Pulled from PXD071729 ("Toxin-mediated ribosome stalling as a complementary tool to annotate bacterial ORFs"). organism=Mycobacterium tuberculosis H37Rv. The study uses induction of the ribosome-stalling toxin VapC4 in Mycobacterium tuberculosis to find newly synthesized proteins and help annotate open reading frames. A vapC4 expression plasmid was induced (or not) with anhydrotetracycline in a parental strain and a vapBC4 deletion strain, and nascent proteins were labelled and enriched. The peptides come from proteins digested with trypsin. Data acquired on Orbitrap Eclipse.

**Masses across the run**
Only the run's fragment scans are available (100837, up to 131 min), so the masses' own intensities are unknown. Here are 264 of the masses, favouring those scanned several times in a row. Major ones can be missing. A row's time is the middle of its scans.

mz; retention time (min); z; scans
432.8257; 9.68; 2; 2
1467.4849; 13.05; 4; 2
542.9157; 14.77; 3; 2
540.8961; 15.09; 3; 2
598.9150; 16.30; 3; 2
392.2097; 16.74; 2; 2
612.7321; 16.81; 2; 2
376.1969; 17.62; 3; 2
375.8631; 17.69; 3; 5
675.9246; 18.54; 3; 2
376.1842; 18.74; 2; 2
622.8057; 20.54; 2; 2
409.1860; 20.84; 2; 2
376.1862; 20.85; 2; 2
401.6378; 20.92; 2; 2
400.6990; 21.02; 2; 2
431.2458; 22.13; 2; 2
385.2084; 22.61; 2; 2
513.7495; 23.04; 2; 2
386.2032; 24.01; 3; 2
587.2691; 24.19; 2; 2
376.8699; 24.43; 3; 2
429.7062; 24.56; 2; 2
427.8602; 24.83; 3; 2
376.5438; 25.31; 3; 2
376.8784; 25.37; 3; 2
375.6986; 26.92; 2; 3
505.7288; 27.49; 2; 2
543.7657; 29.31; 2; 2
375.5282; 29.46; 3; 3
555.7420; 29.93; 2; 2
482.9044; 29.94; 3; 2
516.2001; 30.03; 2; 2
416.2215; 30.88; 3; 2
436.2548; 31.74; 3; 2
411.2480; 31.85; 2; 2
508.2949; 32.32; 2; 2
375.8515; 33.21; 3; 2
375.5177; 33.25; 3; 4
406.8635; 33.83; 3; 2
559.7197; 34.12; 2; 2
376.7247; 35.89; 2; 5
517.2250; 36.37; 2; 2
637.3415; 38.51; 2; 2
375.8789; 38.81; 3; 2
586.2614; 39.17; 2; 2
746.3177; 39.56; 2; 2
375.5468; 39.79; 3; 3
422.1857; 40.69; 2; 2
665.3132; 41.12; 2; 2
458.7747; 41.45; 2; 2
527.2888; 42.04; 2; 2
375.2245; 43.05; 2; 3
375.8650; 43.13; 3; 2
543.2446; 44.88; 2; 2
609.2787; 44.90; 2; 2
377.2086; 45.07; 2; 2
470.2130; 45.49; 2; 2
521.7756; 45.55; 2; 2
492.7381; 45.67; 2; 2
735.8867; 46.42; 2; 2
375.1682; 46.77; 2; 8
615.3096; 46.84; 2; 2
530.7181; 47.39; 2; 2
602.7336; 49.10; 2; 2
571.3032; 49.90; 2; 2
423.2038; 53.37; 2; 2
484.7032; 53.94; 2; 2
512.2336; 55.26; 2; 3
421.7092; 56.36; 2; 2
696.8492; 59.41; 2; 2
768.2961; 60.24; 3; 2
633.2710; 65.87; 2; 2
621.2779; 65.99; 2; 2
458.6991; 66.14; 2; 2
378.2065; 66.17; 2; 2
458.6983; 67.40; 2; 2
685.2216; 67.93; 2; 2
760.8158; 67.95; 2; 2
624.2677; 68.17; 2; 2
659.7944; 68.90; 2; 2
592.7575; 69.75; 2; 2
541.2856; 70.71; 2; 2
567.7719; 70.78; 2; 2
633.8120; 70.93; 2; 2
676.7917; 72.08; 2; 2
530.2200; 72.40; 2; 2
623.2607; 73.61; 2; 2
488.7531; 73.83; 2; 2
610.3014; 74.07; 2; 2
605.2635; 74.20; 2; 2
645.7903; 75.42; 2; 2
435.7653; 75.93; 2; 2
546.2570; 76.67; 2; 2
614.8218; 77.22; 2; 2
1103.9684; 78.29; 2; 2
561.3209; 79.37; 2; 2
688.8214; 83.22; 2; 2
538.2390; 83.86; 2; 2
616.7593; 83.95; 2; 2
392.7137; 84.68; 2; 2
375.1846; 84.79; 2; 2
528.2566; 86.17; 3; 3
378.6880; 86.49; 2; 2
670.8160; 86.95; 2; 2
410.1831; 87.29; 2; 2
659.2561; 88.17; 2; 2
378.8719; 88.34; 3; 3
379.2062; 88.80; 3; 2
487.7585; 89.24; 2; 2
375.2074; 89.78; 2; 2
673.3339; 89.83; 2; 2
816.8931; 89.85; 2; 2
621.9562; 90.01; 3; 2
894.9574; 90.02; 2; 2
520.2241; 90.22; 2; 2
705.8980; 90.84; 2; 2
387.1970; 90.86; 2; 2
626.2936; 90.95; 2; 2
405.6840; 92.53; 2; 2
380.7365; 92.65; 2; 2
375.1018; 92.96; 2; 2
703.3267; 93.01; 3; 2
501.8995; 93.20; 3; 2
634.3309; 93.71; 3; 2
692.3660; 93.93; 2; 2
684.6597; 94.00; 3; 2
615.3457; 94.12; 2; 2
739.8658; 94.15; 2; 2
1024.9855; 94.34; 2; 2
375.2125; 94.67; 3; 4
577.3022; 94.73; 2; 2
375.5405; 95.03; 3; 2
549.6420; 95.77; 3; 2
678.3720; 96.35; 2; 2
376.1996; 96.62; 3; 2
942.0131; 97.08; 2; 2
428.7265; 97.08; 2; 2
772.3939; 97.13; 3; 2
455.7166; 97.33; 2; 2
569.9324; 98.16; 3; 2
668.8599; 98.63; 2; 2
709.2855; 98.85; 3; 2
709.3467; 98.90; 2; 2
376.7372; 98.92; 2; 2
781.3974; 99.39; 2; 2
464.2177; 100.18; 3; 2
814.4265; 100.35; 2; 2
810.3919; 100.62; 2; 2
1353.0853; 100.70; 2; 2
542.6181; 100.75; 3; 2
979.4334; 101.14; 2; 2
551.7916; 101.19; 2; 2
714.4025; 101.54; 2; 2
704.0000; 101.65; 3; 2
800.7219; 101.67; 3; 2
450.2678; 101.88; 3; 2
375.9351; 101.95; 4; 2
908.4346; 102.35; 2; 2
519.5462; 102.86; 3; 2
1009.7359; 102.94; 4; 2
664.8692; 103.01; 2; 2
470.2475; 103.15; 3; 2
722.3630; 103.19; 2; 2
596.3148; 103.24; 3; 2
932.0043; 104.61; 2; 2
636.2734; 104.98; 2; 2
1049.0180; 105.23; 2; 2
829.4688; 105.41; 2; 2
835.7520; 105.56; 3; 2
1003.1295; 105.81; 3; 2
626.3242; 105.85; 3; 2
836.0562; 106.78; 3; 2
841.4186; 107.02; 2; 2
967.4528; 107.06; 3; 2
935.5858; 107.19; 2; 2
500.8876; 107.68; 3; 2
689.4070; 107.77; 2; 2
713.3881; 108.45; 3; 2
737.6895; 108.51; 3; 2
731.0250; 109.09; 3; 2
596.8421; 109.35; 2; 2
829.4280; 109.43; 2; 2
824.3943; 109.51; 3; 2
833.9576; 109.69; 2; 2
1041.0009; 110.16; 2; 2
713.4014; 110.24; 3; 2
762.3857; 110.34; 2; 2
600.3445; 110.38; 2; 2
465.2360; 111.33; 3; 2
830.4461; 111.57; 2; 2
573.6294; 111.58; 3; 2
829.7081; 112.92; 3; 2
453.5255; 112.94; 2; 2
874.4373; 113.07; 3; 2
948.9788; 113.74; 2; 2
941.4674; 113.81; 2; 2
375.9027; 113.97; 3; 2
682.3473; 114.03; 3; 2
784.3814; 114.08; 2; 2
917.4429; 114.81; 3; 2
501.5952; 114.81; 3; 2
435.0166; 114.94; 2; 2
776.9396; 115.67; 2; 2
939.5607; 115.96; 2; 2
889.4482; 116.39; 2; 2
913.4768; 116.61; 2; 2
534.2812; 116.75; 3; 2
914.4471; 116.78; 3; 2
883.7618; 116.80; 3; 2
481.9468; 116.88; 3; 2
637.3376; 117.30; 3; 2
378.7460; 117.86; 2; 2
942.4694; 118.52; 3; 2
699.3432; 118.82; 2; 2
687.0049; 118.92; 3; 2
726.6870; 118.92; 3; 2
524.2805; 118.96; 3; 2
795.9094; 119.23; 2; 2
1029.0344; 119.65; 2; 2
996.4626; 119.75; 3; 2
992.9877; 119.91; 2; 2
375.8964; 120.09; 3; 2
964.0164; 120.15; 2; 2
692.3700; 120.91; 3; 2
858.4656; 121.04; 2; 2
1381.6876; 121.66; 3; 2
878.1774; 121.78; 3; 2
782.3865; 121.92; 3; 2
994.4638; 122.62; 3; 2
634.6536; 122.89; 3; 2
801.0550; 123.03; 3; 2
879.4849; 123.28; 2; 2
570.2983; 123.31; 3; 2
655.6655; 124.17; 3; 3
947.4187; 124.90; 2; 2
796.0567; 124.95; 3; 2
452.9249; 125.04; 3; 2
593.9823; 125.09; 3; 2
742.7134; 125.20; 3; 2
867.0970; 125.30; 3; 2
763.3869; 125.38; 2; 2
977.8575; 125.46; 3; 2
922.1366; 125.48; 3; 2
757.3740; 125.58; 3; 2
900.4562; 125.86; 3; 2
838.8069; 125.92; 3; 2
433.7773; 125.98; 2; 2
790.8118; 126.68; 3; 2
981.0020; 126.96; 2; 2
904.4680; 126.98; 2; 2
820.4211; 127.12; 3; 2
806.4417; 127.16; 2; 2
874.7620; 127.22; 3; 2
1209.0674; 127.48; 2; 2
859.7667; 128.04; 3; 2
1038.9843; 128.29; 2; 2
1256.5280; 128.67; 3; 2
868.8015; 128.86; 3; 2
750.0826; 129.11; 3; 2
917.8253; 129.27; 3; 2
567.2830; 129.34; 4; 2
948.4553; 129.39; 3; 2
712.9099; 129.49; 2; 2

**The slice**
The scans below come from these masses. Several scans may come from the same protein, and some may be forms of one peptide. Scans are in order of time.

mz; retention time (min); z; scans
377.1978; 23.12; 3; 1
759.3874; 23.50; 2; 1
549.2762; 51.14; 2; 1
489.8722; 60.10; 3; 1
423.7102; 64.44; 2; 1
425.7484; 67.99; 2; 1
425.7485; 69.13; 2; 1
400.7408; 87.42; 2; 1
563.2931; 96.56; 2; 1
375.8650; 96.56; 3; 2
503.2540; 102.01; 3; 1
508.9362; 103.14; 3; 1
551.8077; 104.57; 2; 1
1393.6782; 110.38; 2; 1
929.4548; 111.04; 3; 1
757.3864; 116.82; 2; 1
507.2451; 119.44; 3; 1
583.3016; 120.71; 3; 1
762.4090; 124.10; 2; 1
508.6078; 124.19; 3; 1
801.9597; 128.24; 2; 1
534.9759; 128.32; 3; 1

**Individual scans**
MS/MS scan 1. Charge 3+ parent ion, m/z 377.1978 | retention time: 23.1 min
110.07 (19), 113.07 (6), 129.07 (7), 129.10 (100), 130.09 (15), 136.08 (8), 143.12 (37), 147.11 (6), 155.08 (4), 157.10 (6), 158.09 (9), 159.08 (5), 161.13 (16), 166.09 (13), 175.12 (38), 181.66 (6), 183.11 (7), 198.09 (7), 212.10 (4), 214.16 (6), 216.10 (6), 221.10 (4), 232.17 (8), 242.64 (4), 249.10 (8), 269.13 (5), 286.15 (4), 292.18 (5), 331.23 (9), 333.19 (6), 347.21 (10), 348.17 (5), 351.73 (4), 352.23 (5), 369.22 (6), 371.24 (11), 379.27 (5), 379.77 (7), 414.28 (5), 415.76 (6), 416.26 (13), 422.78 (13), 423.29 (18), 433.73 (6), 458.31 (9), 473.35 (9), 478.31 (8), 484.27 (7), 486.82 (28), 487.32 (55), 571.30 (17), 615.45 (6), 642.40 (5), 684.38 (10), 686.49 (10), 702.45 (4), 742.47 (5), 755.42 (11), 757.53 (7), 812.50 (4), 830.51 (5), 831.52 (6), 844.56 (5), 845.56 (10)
First choice: VM(+15.99)QALSHTAR
How sure: 99%
Source protein: Glutamate decarboxylase (gadB, I6YG46)
Peak annotations: 110.07 imm H; 158.09 y1-NH3; 175.12 y1; 183.11 b2-CH4SO; 242.64 y4++; 286.15 y5++; 347.21 y3; 433.73 y8-NH3++; 484.27 y4; 571.30 y5; 684.38 y6; 755.42 y7

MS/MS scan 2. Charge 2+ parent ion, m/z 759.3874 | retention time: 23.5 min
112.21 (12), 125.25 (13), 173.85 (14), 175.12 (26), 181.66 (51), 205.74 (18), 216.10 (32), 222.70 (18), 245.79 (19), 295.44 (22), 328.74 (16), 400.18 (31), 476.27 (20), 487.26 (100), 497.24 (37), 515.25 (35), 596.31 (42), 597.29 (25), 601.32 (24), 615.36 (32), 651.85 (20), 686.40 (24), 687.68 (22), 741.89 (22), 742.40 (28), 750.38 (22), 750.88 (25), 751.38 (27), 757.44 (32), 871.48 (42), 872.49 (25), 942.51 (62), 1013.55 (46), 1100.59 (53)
First choice: TNTTSAANAAKPSGAR
How sure: 99%
Source protein: Probable acyl-CoA dehydrogenase FadE24 (fadE24, P95187)
Peak annotations: 175.12 y1; 216.10 b2; 400.18 b4-H2O; 487.26 y5; 601.32 y13++; 615.36 y6; 651.85 y14++; 686.40 y7; 750.38 precursor-H2O++; 750.88 precursor-NH3++; 751.38 precursor-NH3++ M+1; 757.44 y8; 871.48 y9; 942.51 y10; 1013.55 y11; 1100.59 y12

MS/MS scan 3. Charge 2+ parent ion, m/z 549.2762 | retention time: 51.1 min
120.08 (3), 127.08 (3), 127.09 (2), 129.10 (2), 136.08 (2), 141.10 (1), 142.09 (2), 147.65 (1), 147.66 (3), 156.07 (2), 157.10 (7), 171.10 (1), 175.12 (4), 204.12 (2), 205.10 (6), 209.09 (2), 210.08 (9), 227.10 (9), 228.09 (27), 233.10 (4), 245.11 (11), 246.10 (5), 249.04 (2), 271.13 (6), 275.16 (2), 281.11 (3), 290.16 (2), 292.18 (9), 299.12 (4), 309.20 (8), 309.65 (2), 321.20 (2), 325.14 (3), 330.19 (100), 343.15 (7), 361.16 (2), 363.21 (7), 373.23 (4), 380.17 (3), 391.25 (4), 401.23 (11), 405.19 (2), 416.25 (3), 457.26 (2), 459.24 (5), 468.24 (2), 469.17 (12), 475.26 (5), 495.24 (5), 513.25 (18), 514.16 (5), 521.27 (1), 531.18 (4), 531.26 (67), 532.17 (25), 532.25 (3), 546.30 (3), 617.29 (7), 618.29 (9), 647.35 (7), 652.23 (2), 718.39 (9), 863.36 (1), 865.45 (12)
First choice: TMFATAGAATR
How sure: 90%
Source protein: Probable acyl-CoA dehydrogenase FadE24 (fadE24, P95187)
Peak annotations: 120.08 imm F; 175.12 y1; 205.10 a2; 233.10 b2; 380.17 b3; 457.26 y5-H2O; 475.26 y5; 546.30 y6; 647.35 y7; 718.39 y8; 865.45 y9

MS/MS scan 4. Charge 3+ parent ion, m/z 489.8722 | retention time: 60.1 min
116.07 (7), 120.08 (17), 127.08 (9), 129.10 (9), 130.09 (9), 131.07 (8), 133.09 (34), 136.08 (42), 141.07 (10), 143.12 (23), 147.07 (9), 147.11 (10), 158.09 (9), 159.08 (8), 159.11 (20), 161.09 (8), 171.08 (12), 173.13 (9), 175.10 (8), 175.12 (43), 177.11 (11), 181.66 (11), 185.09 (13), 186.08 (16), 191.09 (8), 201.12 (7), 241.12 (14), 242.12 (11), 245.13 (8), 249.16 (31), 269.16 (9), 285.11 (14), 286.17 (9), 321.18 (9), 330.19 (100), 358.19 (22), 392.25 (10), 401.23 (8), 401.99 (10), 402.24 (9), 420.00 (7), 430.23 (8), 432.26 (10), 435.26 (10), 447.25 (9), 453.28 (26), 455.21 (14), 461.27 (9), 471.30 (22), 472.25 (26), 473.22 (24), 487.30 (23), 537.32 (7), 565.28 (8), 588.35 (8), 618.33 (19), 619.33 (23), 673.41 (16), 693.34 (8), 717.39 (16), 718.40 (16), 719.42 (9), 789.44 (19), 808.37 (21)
First choice: not identified

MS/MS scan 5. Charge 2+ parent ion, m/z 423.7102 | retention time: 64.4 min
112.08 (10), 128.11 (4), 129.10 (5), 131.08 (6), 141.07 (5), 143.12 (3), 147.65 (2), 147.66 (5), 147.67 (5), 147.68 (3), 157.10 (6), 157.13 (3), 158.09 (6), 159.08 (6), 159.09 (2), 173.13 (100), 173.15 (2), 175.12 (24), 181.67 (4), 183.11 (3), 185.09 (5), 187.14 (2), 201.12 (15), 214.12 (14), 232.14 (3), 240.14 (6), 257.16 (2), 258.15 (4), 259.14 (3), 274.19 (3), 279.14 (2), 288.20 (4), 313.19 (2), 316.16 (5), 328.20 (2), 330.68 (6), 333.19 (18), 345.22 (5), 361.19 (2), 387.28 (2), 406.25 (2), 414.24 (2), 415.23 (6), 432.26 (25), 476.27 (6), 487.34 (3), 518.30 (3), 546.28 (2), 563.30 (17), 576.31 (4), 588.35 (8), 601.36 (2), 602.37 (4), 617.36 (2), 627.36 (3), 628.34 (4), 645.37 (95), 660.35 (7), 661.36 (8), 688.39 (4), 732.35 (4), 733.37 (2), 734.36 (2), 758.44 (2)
First choice: ADPSMGIR
How sure: 99%
Source protein: Probable acyl-CoA dehydrogenase FadE24 (fadE24, P95187)
Peak annotations: 158.09 y1-NH3; 159.08 a2; 175.12 y1; 288.20 y2; 328.20 y3-NH3; 330.68 y6++; 345.22 y3; 476.27 y4; 546.28 y5-NH3; 563.30 y5; 660.35 y6

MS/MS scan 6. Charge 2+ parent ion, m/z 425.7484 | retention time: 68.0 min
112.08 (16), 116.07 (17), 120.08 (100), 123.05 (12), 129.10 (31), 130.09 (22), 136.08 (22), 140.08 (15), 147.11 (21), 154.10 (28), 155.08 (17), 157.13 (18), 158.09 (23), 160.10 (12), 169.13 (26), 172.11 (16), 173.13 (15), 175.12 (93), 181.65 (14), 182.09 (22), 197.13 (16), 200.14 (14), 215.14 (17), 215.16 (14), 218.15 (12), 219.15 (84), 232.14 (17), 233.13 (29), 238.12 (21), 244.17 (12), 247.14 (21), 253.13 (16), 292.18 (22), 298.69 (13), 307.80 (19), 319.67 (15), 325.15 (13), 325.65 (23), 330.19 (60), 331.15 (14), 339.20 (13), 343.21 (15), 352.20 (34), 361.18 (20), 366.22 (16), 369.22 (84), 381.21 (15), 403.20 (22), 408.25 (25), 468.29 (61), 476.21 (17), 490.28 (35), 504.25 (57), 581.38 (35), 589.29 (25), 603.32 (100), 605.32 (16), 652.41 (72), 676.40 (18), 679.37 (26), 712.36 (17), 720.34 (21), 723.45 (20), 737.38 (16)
First choice: GPGRPPAAK
How sure: 90%
Source protein: Probable transcriptional regulatory protein (Possibly TetR-family) (Rv0144, P96821)
Peak annotations: 129.10 y1-H2O; 130.09 y1-NH3; 147.11 y1; 155.08 b2; 200.14 y2-H2O; 218.15 y2; 233.13 b5++
Probably co-isolated: QAAIVPPR/2 at m/z 426.26, with 175.12 y1; 369.22 y3; 468.29 y4; 581.38 y5; 652.41 y6; 723.45 y7

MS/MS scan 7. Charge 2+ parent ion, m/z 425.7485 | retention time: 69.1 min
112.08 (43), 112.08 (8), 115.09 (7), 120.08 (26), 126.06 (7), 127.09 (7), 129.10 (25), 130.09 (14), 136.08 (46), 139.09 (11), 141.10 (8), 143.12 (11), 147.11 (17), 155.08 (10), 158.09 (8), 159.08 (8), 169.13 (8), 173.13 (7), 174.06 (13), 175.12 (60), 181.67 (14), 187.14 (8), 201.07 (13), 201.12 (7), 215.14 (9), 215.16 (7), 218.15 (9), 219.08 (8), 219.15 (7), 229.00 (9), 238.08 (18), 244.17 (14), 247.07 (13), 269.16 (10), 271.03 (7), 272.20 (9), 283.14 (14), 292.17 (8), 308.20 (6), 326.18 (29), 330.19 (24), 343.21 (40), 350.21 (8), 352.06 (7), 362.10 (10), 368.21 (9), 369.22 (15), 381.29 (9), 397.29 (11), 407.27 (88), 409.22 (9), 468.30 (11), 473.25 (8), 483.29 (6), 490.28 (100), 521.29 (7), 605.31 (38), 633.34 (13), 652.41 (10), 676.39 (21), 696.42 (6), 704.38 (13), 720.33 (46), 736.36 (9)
Same precursor as scan 6. Recurring here: scan 6's b2, y1 and y2.
First choice: GPGRPPAAK
How sure: 90%
Source protein: Probable transcriptional regulatory protein (Possibly TetR-family) (Rv0144, P96821)
Peak annotations: 127.09 a2; 129.10 y1-H2O; 130.09 y1-NH3; 147.11 y1; 155.08 b2; 201.12 y2-NH3; 218.15 y2; 368.21 b4; 483.29 y5; 633.34 b7; 676.39 a8; 696.42 y7; 704.38 b8
Probably co-isolated: MDDFPAR/2 at m/z 426.19, with 175.12 y1; 247.07 b2; 343.21 y3; 362.10 b3; 490.28 y4; 605.31 y5; 720.33 y6

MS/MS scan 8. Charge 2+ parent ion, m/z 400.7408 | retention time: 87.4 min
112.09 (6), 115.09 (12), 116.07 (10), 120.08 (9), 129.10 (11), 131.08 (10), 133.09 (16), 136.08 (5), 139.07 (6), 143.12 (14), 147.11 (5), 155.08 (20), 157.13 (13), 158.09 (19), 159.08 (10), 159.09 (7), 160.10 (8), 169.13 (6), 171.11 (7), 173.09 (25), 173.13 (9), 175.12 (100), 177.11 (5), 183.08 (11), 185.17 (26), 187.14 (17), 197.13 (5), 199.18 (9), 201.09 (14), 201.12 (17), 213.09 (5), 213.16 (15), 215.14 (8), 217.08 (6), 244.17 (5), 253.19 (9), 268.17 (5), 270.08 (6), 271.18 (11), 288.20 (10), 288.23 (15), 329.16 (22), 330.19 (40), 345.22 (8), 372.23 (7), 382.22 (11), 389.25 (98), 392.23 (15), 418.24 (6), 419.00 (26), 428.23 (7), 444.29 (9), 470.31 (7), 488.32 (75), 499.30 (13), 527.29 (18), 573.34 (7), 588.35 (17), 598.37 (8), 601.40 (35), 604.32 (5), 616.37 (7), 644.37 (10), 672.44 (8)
First choice: RAEAVVR
How sure: 95%
Source protein: HTH-type transcriptional repressor Rv2887 (Rv2887, P9WME9)
Peak annotations: 112.09 imm R-NH3; 158.09 y1-NH3; 175.12 y1; 392.23 precursor-NH3++; 428.23 b4; 444.29 y4; 499.30 a5; 527.29 b5; 573.34 y5; 644.37 y6
Probably co-isolated: EALVTIR/2 at m/z 401.25, with 201.09 b2; 288.20 y2; 389.25 y3; 488.32 y4; 601.40 y5; 672.44 y6

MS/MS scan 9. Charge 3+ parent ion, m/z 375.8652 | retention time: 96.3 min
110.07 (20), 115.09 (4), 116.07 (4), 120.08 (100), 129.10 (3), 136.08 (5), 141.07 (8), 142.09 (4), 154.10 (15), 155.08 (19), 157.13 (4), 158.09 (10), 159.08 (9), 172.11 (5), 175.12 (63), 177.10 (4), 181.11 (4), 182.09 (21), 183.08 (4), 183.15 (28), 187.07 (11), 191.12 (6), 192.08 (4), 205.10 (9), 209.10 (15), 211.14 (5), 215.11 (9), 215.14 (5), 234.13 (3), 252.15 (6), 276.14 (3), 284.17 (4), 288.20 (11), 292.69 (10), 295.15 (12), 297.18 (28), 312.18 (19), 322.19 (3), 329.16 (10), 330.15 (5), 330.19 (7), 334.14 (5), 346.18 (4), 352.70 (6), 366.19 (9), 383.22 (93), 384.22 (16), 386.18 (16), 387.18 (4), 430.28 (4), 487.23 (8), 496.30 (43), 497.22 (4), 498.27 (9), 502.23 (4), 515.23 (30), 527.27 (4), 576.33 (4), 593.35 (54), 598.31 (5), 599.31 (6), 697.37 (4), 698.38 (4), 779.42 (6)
First choice: QAFGEPIAHR
How sure: 99%
Source protein: Probable acyl-CoA dehydrogenase FadE24 (fadE24, P95187)
Peak annotations: 110.07 imm H; 120.08 imm F; 158.09 y1-NH3; 159.08 internal-GE-CO; 172.11 a2; 175.12 y1; 177.10 internal-FG-CO; 181.11 internal-AH-CO; 182.09 b2-H2O; 183.08 b2-NH3; 183.15 internal-PI-CO; 187.07 internal-GE; 205.10 internal-FG; 209.10 internal-AH; 211.14 internal-PI; 276.14 internal-AFG; 295.15 y2-NH3; 297.18 y5++; 312.18 y2; 322.19 internal-IAH; 329.16 b3-H2O; 330.15 b3-NH3; 334.14 internal-FGE; 352.70 y6-H2O++; 366.19 y3-NH3; 383.22 y3; 386.18 b4-H2O; 496.30 y4; 515.23 b5-H2O; 576.33 y5-NH3; 593.35 y5; 779.42 y7

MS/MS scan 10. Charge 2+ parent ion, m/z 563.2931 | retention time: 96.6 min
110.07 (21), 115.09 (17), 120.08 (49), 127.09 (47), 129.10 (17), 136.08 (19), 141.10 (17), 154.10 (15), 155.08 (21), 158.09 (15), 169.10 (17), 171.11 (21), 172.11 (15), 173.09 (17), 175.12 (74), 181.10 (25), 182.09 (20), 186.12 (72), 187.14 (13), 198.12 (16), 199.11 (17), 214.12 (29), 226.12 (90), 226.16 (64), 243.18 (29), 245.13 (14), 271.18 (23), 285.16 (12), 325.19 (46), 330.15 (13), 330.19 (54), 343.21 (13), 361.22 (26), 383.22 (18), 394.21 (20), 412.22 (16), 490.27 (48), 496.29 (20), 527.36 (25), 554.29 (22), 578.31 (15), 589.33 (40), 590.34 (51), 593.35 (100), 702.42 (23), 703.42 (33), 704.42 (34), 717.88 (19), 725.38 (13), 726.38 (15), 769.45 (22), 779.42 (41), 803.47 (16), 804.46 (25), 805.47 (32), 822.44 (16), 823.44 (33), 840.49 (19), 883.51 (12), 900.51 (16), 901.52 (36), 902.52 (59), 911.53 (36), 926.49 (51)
Same neutral mass as scan 9, in a different charge state and at about the same time. Shared peaks include scan 9's y1, y3, y5 and y7.
First choice: QAFGEPIAHR
How sure: 99%
Source protein: Probable acyl-CoA dehydrogenase FadE24 (fadE24, P95187)
Peak annotations: 110.07 imm H; 120.08 imm F; 158.09 y1-NH3; 172.11 a2; 175.12 y1; 182.09 b2-H2O; 330.15 b3-NH3; 383.22 y3; 490.27 y9-H2O++; 554.29 precursor-H2O++; 593.35 y5; 779.42 y7; 926.49 y8

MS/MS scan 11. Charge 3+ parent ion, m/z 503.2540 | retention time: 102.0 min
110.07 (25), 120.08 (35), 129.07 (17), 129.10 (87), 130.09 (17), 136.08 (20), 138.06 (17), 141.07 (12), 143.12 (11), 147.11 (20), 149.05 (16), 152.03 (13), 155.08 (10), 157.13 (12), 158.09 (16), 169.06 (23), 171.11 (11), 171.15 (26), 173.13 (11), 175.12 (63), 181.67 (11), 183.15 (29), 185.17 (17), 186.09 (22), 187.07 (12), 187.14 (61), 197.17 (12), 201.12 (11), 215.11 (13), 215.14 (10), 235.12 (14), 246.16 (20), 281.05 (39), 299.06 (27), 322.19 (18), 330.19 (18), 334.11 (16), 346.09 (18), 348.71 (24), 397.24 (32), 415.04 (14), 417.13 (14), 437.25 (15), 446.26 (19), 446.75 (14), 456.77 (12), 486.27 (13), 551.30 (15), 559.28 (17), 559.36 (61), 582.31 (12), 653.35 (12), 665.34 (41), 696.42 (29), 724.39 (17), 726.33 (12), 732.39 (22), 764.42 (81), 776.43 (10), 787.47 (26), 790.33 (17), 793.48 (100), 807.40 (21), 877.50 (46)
First choice: GQADDDLPHSLIAR
How sure: 90%
Source protein: Acetyltransferase (Rv3916c, O53594)
Peak annotations: 110.07 imm H; 158.09 a2; 169.06 b2-NH3; 175.12 y1; 186.09 b2; 246.16 y2; 346.09 internal-DDD; 348.71 y6++; 397.24 y7++; 417.13 internal-ADDD; 559.36 y5; 696.42 y6; 776.43 y7-NH3; 793.48 y7

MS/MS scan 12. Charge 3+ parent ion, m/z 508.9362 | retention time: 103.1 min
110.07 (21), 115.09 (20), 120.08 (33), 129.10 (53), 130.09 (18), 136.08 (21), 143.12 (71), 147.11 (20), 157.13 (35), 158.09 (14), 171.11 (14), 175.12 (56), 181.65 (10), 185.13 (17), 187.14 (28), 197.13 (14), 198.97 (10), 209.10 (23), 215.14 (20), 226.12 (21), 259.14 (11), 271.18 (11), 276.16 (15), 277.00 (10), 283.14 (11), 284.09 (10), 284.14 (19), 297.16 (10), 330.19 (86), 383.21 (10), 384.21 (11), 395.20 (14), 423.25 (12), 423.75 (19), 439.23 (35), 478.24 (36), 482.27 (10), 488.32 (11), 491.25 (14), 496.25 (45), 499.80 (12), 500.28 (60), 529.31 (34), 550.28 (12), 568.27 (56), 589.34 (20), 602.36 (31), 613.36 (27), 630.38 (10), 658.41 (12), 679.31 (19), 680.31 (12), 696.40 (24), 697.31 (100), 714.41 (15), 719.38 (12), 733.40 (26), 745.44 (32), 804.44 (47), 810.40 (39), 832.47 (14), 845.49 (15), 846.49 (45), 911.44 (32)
First choice: HASVTPQAMNTVLR
How sure: 99%
Source protein: HTH-type transcriptional repressor Rv2887 (Rv2887, P9WME9)
Peak annotations: 110.07 imm H; 158.09 y1-NH3; 175.12 y1; 209.10 b2; 271.18 y2-NH3; 297.16 b6++; 395.20 b4; 478.24 b5-H2O; 488.32 y4; 496.25 b5; 602.36 y5; 733.40 y6; 804.44 y7

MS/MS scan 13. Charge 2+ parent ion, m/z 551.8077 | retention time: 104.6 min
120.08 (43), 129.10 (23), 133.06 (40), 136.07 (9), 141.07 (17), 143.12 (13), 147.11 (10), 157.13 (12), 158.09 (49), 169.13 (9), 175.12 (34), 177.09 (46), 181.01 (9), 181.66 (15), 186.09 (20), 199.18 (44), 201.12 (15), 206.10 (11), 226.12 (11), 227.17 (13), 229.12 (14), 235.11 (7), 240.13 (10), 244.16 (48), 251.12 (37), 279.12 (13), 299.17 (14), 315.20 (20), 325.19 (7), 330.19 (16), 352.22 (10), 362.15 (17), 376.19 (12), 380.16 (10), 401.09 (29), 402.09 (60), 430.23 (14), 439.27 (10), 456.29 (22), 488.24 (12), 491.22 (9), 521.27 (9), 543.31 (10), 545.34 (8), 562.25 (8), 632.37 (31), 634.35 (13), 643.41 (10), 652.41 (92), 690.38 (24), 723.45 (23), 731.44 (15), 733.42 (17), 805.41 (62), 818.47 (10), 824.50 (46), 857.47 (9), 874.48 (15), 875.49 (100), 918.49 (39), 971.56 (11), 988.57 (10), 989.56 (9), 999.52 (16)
First choice: MFTAPVPALR
How sure: 99%
Source protein: Glutamate decarboxylase (gadB, I6YG46)
Peak annotations: 120.08 imm F; 158.09 y1-NH3; 175.12 y1; 251.12 a2; 279.12 b2; 362.15 b3-H2O; 380.16 b3; 439.27 y4-NH3; 456.29 y4; 652.41 y6; 723.45 y7; 824.50 y8; 971.56 y9
Probably co-isolated: NALDFLDAPK/2 at m/z 552.29, with 147.11 y1; 186.09 b2; 244.16 y2; 299.17 b3; 315.20 y3; 430.23 y4; 543.31 y5; 690.38 y6; 805.41 y7; 918.49 y8

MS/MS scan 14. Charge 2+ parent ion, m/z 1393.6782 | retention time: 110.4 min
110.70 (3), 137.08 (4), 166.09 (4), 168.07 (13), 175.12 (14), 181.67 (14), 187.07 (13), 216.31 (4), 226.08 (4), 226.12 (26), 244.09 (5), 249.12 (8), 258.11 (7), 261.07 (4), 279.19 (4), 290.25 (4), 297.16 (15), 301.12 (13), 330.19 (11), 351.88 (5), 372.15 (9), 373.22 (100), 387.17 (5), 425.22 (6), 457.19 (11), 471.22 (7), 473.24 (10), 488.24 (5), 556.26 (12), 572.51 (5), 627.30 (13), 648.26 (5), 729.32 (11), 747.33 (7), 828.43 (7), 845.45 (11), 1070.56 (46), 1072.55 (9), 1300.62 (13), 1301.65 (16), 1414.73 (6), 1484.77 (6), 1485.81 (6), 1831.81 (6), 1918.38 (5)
First choice: EFAGENVPQAC(+57.02)VAITEPQPLFDPTR
How sure: 90%
Source protein: Probable acyl-CoA dehydrogenase FadE24 (fadE24, P95187)
Peak annotations: 175.12 y1; 187.07 internal-GE; 226.12 internal-PQ; 244.09 internal-EN; 249.12 a2; 258.11 internal-AGE; 297.16 internal-PQA; 301.12 internal-GEN; 372.15 internal-AGEN; 373.22 y3; 387.17 b4-H2O; 457.19 internal-PQAC(+57.02); 471.22 y4-NH3; 473.24 internal-PLFD; 488.24 y4; 556.26 internal-PQAC(+57.02)V; 627.30 internal-PQAC(+57.02)VA; 648.26 b6; 729.32 b7-H2O; 747.33 b7; 828.43 y7-NH3; 845.45 y7; 1070.56 y9; 1484.77 y13

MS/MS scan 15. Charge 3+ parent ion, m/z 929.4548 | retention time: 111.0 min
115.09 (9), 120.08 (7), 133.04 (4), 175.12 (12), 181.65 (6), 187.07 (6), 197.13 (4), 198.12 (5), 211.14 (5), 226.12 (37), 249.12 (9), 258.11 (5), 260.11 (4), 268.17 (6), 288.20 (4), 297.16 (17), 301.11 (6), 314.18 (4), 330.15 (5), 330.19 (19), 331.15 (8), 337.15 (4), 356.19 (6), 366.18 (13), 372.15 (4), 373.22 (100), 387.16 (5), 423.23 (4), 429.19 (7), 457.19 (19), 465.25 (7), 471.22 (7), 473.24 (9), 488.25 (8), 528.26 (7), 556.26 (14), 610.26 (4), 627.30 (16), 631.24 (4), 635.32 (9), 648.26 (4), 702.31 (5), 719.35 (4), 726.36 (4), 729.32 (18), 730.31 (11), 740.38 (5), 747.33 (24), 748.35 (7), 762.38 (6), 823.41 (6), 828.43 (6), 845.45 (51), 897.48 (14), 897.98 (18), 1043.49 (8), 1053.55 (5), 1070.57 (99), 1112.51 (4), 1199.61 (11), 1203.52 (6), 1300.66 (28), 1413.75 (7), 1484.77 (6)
Same neutral mass as scan 14, in a different charge state. Recurring here: that scan's b6, b7, y1, y3, y4, y7, y9 and y13.
First choice: EFAGENVPQAC(+57.02)VAITEPQPLFDPTR
How sure: 99%
Source protein: Probable acyl-CoA dehydrogenase FadE24 (fadE24, P95187)
Peak annotations: 120.08 imm F; 133.04 imm C(cam); 175.12 y1; 187.07 internal-GE; 197.13 internal-VP; 198.12 internal-PQ-CO; 211.14 internal-PL; 226.12 internal-PQ; 249.12 a2; 258.11 internal-AGE; 260.11 internal-C(+57.02)V; 297.16 internal-PQA; 301.11 internal-GEN; 330.15 b3-H2O; 331.15 internal-AC(+57.02)V; 356.19 y3-NH3; 372.15 internal-AGEN; 373.22 y3; 387.16 b4-H2O; 423.23 y7++; 457.19 internal-PQAC(+57.02); 471.22 y4-NH3; 473.24 internal-PLFD; 488.25 y4; 556.26 internal-PQAC(+57.02)V; 627.30 internal-PQAC(+57.02)VA; 631.24 b6-NH3; 635.32 y5; 648.26 b6; 729.32 b7-H2O; 747.33 b7; 828.43 y7-NH3; 845.45 y7; 1043.49 b10; 1070.57 y9; 1199.61 y10; 1203.52 b11; 1300.66 y11; 1413.75 y12; 1484.77 y13

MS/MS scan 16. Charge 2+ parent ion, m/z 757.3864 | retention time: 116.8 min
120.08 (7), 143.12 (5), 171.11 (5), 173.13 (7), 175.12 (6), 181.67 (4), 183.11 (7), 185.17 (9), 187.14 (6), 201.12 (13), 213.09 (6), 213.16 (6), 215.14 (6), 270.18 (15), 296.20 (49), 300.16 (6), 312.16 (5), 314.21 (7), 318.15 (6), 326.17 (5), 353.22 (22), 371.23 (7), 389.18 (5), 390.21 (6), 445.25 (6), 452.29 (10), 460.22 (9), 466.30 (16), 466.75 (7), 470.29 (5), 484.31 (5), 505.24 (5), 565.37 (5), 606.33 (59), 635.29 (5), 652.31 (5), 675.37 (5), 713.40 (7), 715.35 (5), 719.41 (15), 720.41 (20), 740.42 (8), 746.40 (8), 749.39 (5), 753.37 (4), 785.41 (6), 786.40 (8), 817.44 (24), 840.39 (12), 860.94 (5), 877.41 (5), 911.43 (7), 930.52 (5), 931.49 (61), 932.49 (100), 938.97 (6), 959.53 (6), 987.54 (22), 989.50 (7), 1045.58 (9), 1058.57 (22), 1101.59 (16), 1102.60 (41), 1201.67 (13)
First choice: no confident match
Some peaks fit a peptide that may have been co-isolated: VTIVGLPDIPGYAAK/2 at m/z 757.43, with 201.12 b2; 314.21 b3; 470.29 b5; 606.33 y6; 719.41 y7; 931.49 y9; 1101.59 y11

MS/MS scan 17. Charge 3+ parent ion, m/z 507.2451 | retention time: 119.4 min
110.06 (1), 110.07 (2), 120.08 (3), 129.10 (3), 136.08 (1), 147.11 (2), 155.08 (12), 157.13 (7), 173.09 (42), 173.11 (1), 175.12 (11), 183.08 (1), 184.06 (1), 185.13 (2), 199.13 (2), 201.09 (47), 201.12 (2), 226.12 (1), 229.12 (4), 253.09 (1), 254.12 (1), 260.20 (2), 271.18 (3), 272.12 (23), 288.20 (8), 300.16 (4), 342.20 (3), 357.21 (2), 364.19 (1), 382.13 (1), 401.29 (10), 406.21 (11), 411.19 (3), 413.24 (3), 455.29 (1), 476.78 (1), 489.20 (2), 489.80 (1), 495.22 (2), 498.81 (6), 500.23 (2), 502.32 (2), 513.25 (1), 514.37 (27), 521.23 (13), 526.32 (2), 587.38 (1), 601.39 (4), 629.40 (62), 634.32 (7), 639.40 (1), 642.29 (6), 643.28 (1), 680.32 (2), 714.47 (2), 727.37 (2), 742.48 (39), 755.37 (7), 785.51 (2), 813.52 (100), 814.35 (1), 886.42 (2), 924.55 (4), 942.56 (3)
First choice: FIHDELMLDGSSR
How sure: 90%
Source protein: Glutamate decarboxylase (gadB, I6YG46)
Peak annotations: 110.07 imm H; 120.08 imm F; 175.12 y1; 406.21 y4; 513.25 b4; 521.23 y5; 634.32 y6; 642.29 b5; 727.37 a6; 755.37 b6; 886.42 b7
Probably co-isolated: AEALDLILR/2 at m/z 507.30, with 201.09 b2; 272.12 b3; 288.20 y2; 401.29 y3; 500.23 b5; 514.37 y4; 629.40 y5; 742.48 y6; 813.52 y7; 942.56 y8

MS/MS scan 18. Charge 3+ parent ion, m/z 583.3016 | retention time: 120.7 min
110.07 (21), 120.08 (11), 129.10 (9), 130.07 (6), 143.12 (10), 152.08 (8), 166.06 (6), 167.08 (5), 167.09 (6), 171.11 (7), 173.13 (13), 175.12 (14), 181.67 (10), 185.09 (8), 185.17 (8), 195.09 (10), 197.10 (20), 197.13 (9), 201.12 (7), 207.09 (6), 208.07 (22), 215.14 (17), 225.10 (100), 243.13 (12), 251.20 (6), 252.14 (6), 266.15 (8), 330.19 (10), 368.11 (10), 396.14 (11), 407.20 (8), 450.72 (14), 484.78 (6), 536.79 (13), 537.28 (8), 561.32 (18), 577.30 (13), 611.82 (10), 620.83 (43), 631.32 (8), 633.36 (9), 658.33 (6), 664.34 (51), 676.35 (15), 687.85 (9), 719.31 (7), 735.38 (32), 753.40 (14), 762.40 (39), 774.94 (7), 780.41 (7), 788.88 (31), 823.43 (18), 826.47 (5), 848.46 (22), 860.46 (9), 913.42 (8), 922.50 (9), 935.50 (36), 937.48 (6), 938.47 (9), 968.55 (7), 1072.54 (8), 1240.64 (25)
First choice: SHPSVPAHSIAPAYTGR
How sure: 99%
Source protein: Glutamate decarboxylase (gadB, I6YG46)
Peak annotations: 110.07 imm H; 173.13 internal-SI-CO; 175.12 y1; 185.09 internal-PS; 197.10 a2; 197.13 internal-VP; 201.12 internal-SI; 207.09 b2-H2O; 225.10 b2; 407.20 b8++; 450.72 b9++; 536.79 y10++; 577.30 precursor-H2O+++; 611.82 y12-H2O++; 620.83 y12++; 658.33 b7-H2O; 664.34 y6; 676.35 b7; 735.38 y7; 753.40 y15-H2O++; 762.40 y15++; 848.46 y8; 935.50 y9; 1240.64 y12

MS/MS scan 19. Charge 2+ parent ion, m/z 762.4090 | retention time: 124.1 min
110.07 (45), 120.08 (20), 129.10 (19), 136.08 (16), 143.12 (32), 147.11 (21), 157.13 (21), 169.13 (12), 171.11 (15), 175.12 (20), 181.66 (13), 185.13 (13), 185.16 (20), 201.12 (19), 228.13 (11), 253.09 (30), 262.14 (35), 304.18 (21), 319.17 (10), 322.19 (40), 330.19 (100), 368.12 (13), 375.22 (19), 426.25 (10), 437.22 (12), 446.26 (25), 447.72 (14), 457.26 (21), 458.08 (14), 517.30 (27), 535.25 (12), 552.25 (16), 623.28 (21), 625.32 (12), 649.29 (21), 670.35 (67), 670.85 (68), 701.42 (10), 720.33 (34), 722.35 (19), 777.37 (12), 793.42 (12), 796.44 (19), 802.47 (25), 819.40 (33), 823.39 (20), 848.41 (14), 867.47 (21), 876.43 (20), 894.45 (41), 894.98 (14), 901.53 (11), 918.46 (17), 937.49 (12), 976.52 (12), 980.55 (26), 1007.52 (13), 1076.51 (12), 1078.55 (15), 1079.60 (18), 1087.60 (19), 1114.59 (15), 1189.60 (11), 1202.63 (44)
First choice: ALHDDAVTALAALDK
How sure: 99%
Source protein: Glutamate decarboxylase (gadB, I6YG46)
Peak annotations: 110.07 imm H; 129.10 y1-H2O; 143.12 internal-AV-CO; 147.11 y1; 157.13 a2; 171.11 internal-AV; 185.13 b2; 201.12 internal-VT; 253.09 internal-HD; 262.14 y2; 304.18 b3-H2O; 322.19 b3; 368.12 internal-HDD; 375.22 y3; 437.22 b4; 446.26 y4; 447.72 b9++; 517.30 y5; 552.25 b5; 623.28 b6; 670.35 y13++; 670.85 y13++ M+1; 701.42 y7; 722.35 b7; 802.47 y8; 823.39 b8; 876.43 b9-H2O; 901.53 y9; 1007.52 b10; 1078.55 b11; 1087.60 y11; 1202.63 y12

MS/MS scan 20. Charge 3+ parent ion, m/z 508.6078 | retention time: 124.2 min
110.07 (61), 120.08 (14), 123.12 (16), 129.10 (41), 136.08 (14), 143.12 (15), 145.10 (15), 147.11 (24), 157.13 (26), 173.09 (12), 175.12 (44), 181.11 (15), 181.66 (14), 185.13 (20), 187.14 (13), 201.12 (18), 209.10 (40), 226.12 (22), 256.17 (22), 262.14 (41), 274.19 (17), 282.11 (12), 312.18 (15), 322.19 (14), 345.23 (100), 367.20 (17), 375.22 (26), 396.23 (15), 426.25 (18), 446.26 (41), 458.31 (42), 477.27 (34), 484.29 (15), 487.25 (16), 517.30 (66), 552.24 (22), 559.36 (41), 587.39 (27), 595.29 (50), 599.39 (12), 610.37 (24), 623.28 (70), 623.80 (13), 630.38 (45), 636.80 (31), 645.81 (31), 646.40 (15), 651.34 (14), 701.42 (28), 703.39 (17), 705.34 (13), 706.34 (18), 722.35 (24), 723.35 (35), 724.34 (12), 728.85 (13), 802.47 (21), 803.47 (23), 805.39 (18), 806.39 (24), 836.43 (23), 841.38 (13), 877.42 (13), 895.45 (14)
The same neutral mass as scan 19, in a different charge state and at about the same time. Shared peaks include that scan's b7, y1, y2, y3, y4, y5, y7 and y8.
First choice: ALHDDAVTALAALDK
How sure: 99%
Source protein: Glutamate decarboxylase (gadB, I6YG46)
Peak annotations: 110.07 imm H; 129.10 y1-H2O; 147.11 y1; 157.13 a2; 185.13 b2; 256.17 internal-ALA; 262.14 y2; 322.19 b3; 375.22 y3; 446.26 y4; 517.30 y5; 552.24 b5; 595.29 a6; 623.28 b6; 630.38 y6; 701.42 y7; 722.35 b7; 802.47 y8; 805.39 b8-H2O
Probably co-isolated: HAGQDLTLHTDTPSTIAVR/4 at m/z 509.02, with 175.12 y1; 209.10 b2; 274.19 y2; 345.23 y3; 458.31 y4; 559.36 y5; 836.43 b8

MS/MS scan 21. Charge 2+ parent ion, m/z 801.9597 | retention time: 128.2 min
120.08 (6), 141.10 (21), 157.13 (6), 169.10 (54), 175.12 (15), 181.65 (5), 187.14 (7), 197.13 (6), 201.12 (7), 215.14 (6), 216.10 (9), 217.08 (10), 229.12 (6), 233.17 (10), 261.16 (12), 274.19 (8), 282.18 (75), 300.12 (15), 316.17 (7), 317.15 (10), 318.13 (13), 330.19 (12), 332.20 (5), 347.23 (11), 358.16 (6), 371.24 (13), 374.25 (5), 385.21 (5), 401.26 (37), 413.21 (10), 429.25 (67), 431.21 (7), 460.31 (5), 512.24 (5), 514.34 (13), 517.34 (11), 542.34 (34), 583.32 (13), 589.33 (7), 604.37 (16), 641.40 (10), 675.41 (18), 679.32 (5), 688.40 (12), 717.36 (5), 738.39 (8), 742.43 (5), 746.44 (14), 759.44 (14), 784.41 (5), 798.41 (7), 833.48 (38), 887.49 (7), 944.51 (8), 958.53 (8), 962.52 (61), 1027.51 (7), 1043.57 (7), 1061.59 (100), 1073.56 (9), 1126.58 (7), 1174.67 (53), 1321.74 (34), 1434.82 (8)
First choice: PALFIVESAASGLTVK
How sure: 99%
Source protein: Probable acyl-CoA dehydrogenase FadE24 (fadE24, P95187)
Peak annotations: 120.08 imm F; 141.10 a2; 169.10 b2; 187.14 internal-LT-CO; 197.13 internal-LT-H2O; 201.12 internal-TV; 215.14 internal-LT; 216.10 internal-ASG; 217.08 internal-ES; 229.12 internal-VE; 233.17 internal-LF-CO; 261.16 internal-LF; 282.18 b3; 317.15 internal-SAAS; 332.20 internal-ALF; 347.23 y3; 374.25 internal-LFI; 401.26 a4; 429.25 b4; 514.34 a5; 517.34 y5; 542.34 b5; 604.37 y6; 641.40 b6; 675.41 y7; 746.44 y8; 833.48 y9; 944.51 y10-H2O; 962.52 y10; 1043.57 y11-H2O; 1061.59 y11; 1174.67 y12; 1321.74 y13; 1434.82 y14

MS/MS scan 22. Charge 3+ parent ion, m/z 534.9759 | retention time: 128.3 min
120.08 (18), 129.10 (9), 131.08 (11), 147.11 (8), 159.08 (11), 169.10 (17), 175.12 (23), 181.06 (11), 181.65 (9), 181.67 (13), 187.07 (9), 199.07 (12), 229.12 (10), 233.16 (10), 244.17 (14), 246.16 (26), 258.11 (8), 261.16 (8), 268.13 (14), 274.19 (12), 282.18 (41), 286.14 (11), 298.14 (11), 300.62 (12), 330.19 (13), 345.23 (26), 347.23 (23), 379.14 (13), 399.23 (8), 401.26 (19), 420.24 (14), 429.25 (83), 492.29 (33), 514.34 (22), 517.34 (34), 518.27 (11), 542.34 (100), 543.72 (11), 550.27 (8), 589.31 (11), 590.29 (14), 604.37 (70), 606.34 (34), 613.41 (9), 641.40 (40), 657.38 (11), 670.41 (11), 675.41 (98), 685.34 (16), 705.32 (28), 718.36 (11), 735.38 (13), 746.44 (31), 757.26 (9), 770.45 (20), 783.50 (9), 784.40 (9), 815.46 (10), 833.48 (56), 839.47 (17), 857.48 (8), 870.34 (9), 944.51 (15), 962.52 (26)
Same neutral mass as scan 21, at another charge and at about the same time. The peaks in common include scan 21's b6, y3, y5, y6, y7, y8, y9 and y10.
First choice: PALFIVESAASGLTVK
How sure: 99%
Source protein: Probable acyl-CoA dehydrogenase FadE24 (fadE24, P95187)
Peak annotations: 120.08 imm F; 129.10 y1-H2O; 131.08 internal-SA-CO; 147.11 y1; 159.08 internal-SA; 169.10 b2; 229.12 internal-VE; 233.16 internal-LF-CO; 261.16 internal-LF; 282.18 b3; 347.23 y3; 401.26 a4; 429.25 b4; 514.34 a5; 517.34 y5; 542.34 b5; 604.37 y6; 613.41 a6; 641.40 b6; 675.41 y7; 746.44 y8; 770.45 b7; 815.46 y9-H2O; 833.48 y9; 839.47 b8-H2O; 857.48 b8; 944.51 y10-H2O; 962.52 y10

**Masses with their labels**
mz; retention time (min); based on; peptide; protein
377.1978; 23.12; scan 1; VM(+15.99)QALSHTAR; gadB
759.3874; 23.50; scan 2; TNTTSAANAAKPSGAR; fadE24
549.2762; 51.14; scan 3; TMFATAGAATR; fadE24
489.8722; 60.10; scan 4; no label; -
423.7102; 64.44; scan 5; ADPSMGIR; fadE24
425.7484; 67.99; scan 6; GPGRPPAAK; Probable transcriptional regulatory protein (Possibly TetR-family) (P96821)
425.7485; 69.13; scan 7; GPGRPPAAK; Probable transcriptional regulatory protein (Possibly TetR-family) (P96821)
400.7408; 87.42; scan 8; RAEAVVR; Rv2887
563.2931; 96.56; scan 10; QAFGEPIAHR; fadE24
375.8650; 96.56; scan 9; QAFGEPIAHR; fadE24
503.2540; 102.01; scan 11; GQADDDLPHSLIAR; Acetyltransferase (O53594)
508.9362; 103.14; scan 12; HASVTPQAMNTVLR; Rv2887
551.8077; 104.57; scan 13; MFTAPVPALR; gadB
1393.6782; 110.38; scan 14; EFAGENVPQAC(+57.02)VAITEPQPLFDPTR; fadE24
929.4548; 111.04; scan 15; EFAGENVPQAC(+57.02)VAITEPQPLFDPTR; fadE24
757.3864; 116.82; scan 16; no label; -
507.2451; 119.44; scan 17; FIHDELMLDGSSR; gadB
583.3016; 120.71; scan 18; SHPSVPAHSIAPAYTGR; gadB
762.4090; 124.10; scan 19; ALHDDAVTALAALDK; gadB
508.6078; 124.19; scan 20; ALHDDAVTALAALDK; gadB
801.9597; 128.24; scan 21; PALFIVESAASGLTVK; fadE24
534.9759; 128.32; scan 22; PALFIVESAASGLTVK; fadE24

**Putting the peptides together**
- Scans 1, 13, 17, 18, 19 and 20: 5 peptides of Glutamate decarboxylase (gadB, I6YG46). These scans cover residues 4-30, 44-56, 343-352 and 432-446 of its 460 residues.
- Scans 2, 3, 5, 9, 10, 14, 15, 21 and 22: 6 peptides of Probable acyl-CoA dehydrogenase FadE24 (fadE24, P95187). These scans cover residues 2-17, 72-82, 218-242, 282-305 and 369-378 of its 468 residues.
- Scans 8 and 12: 2 peptides of HTH-type transcriptional repressor Rv2887 (Rv2887, P9WME9). These scans cover residues 58-71 and 105-111 of its 139 residues.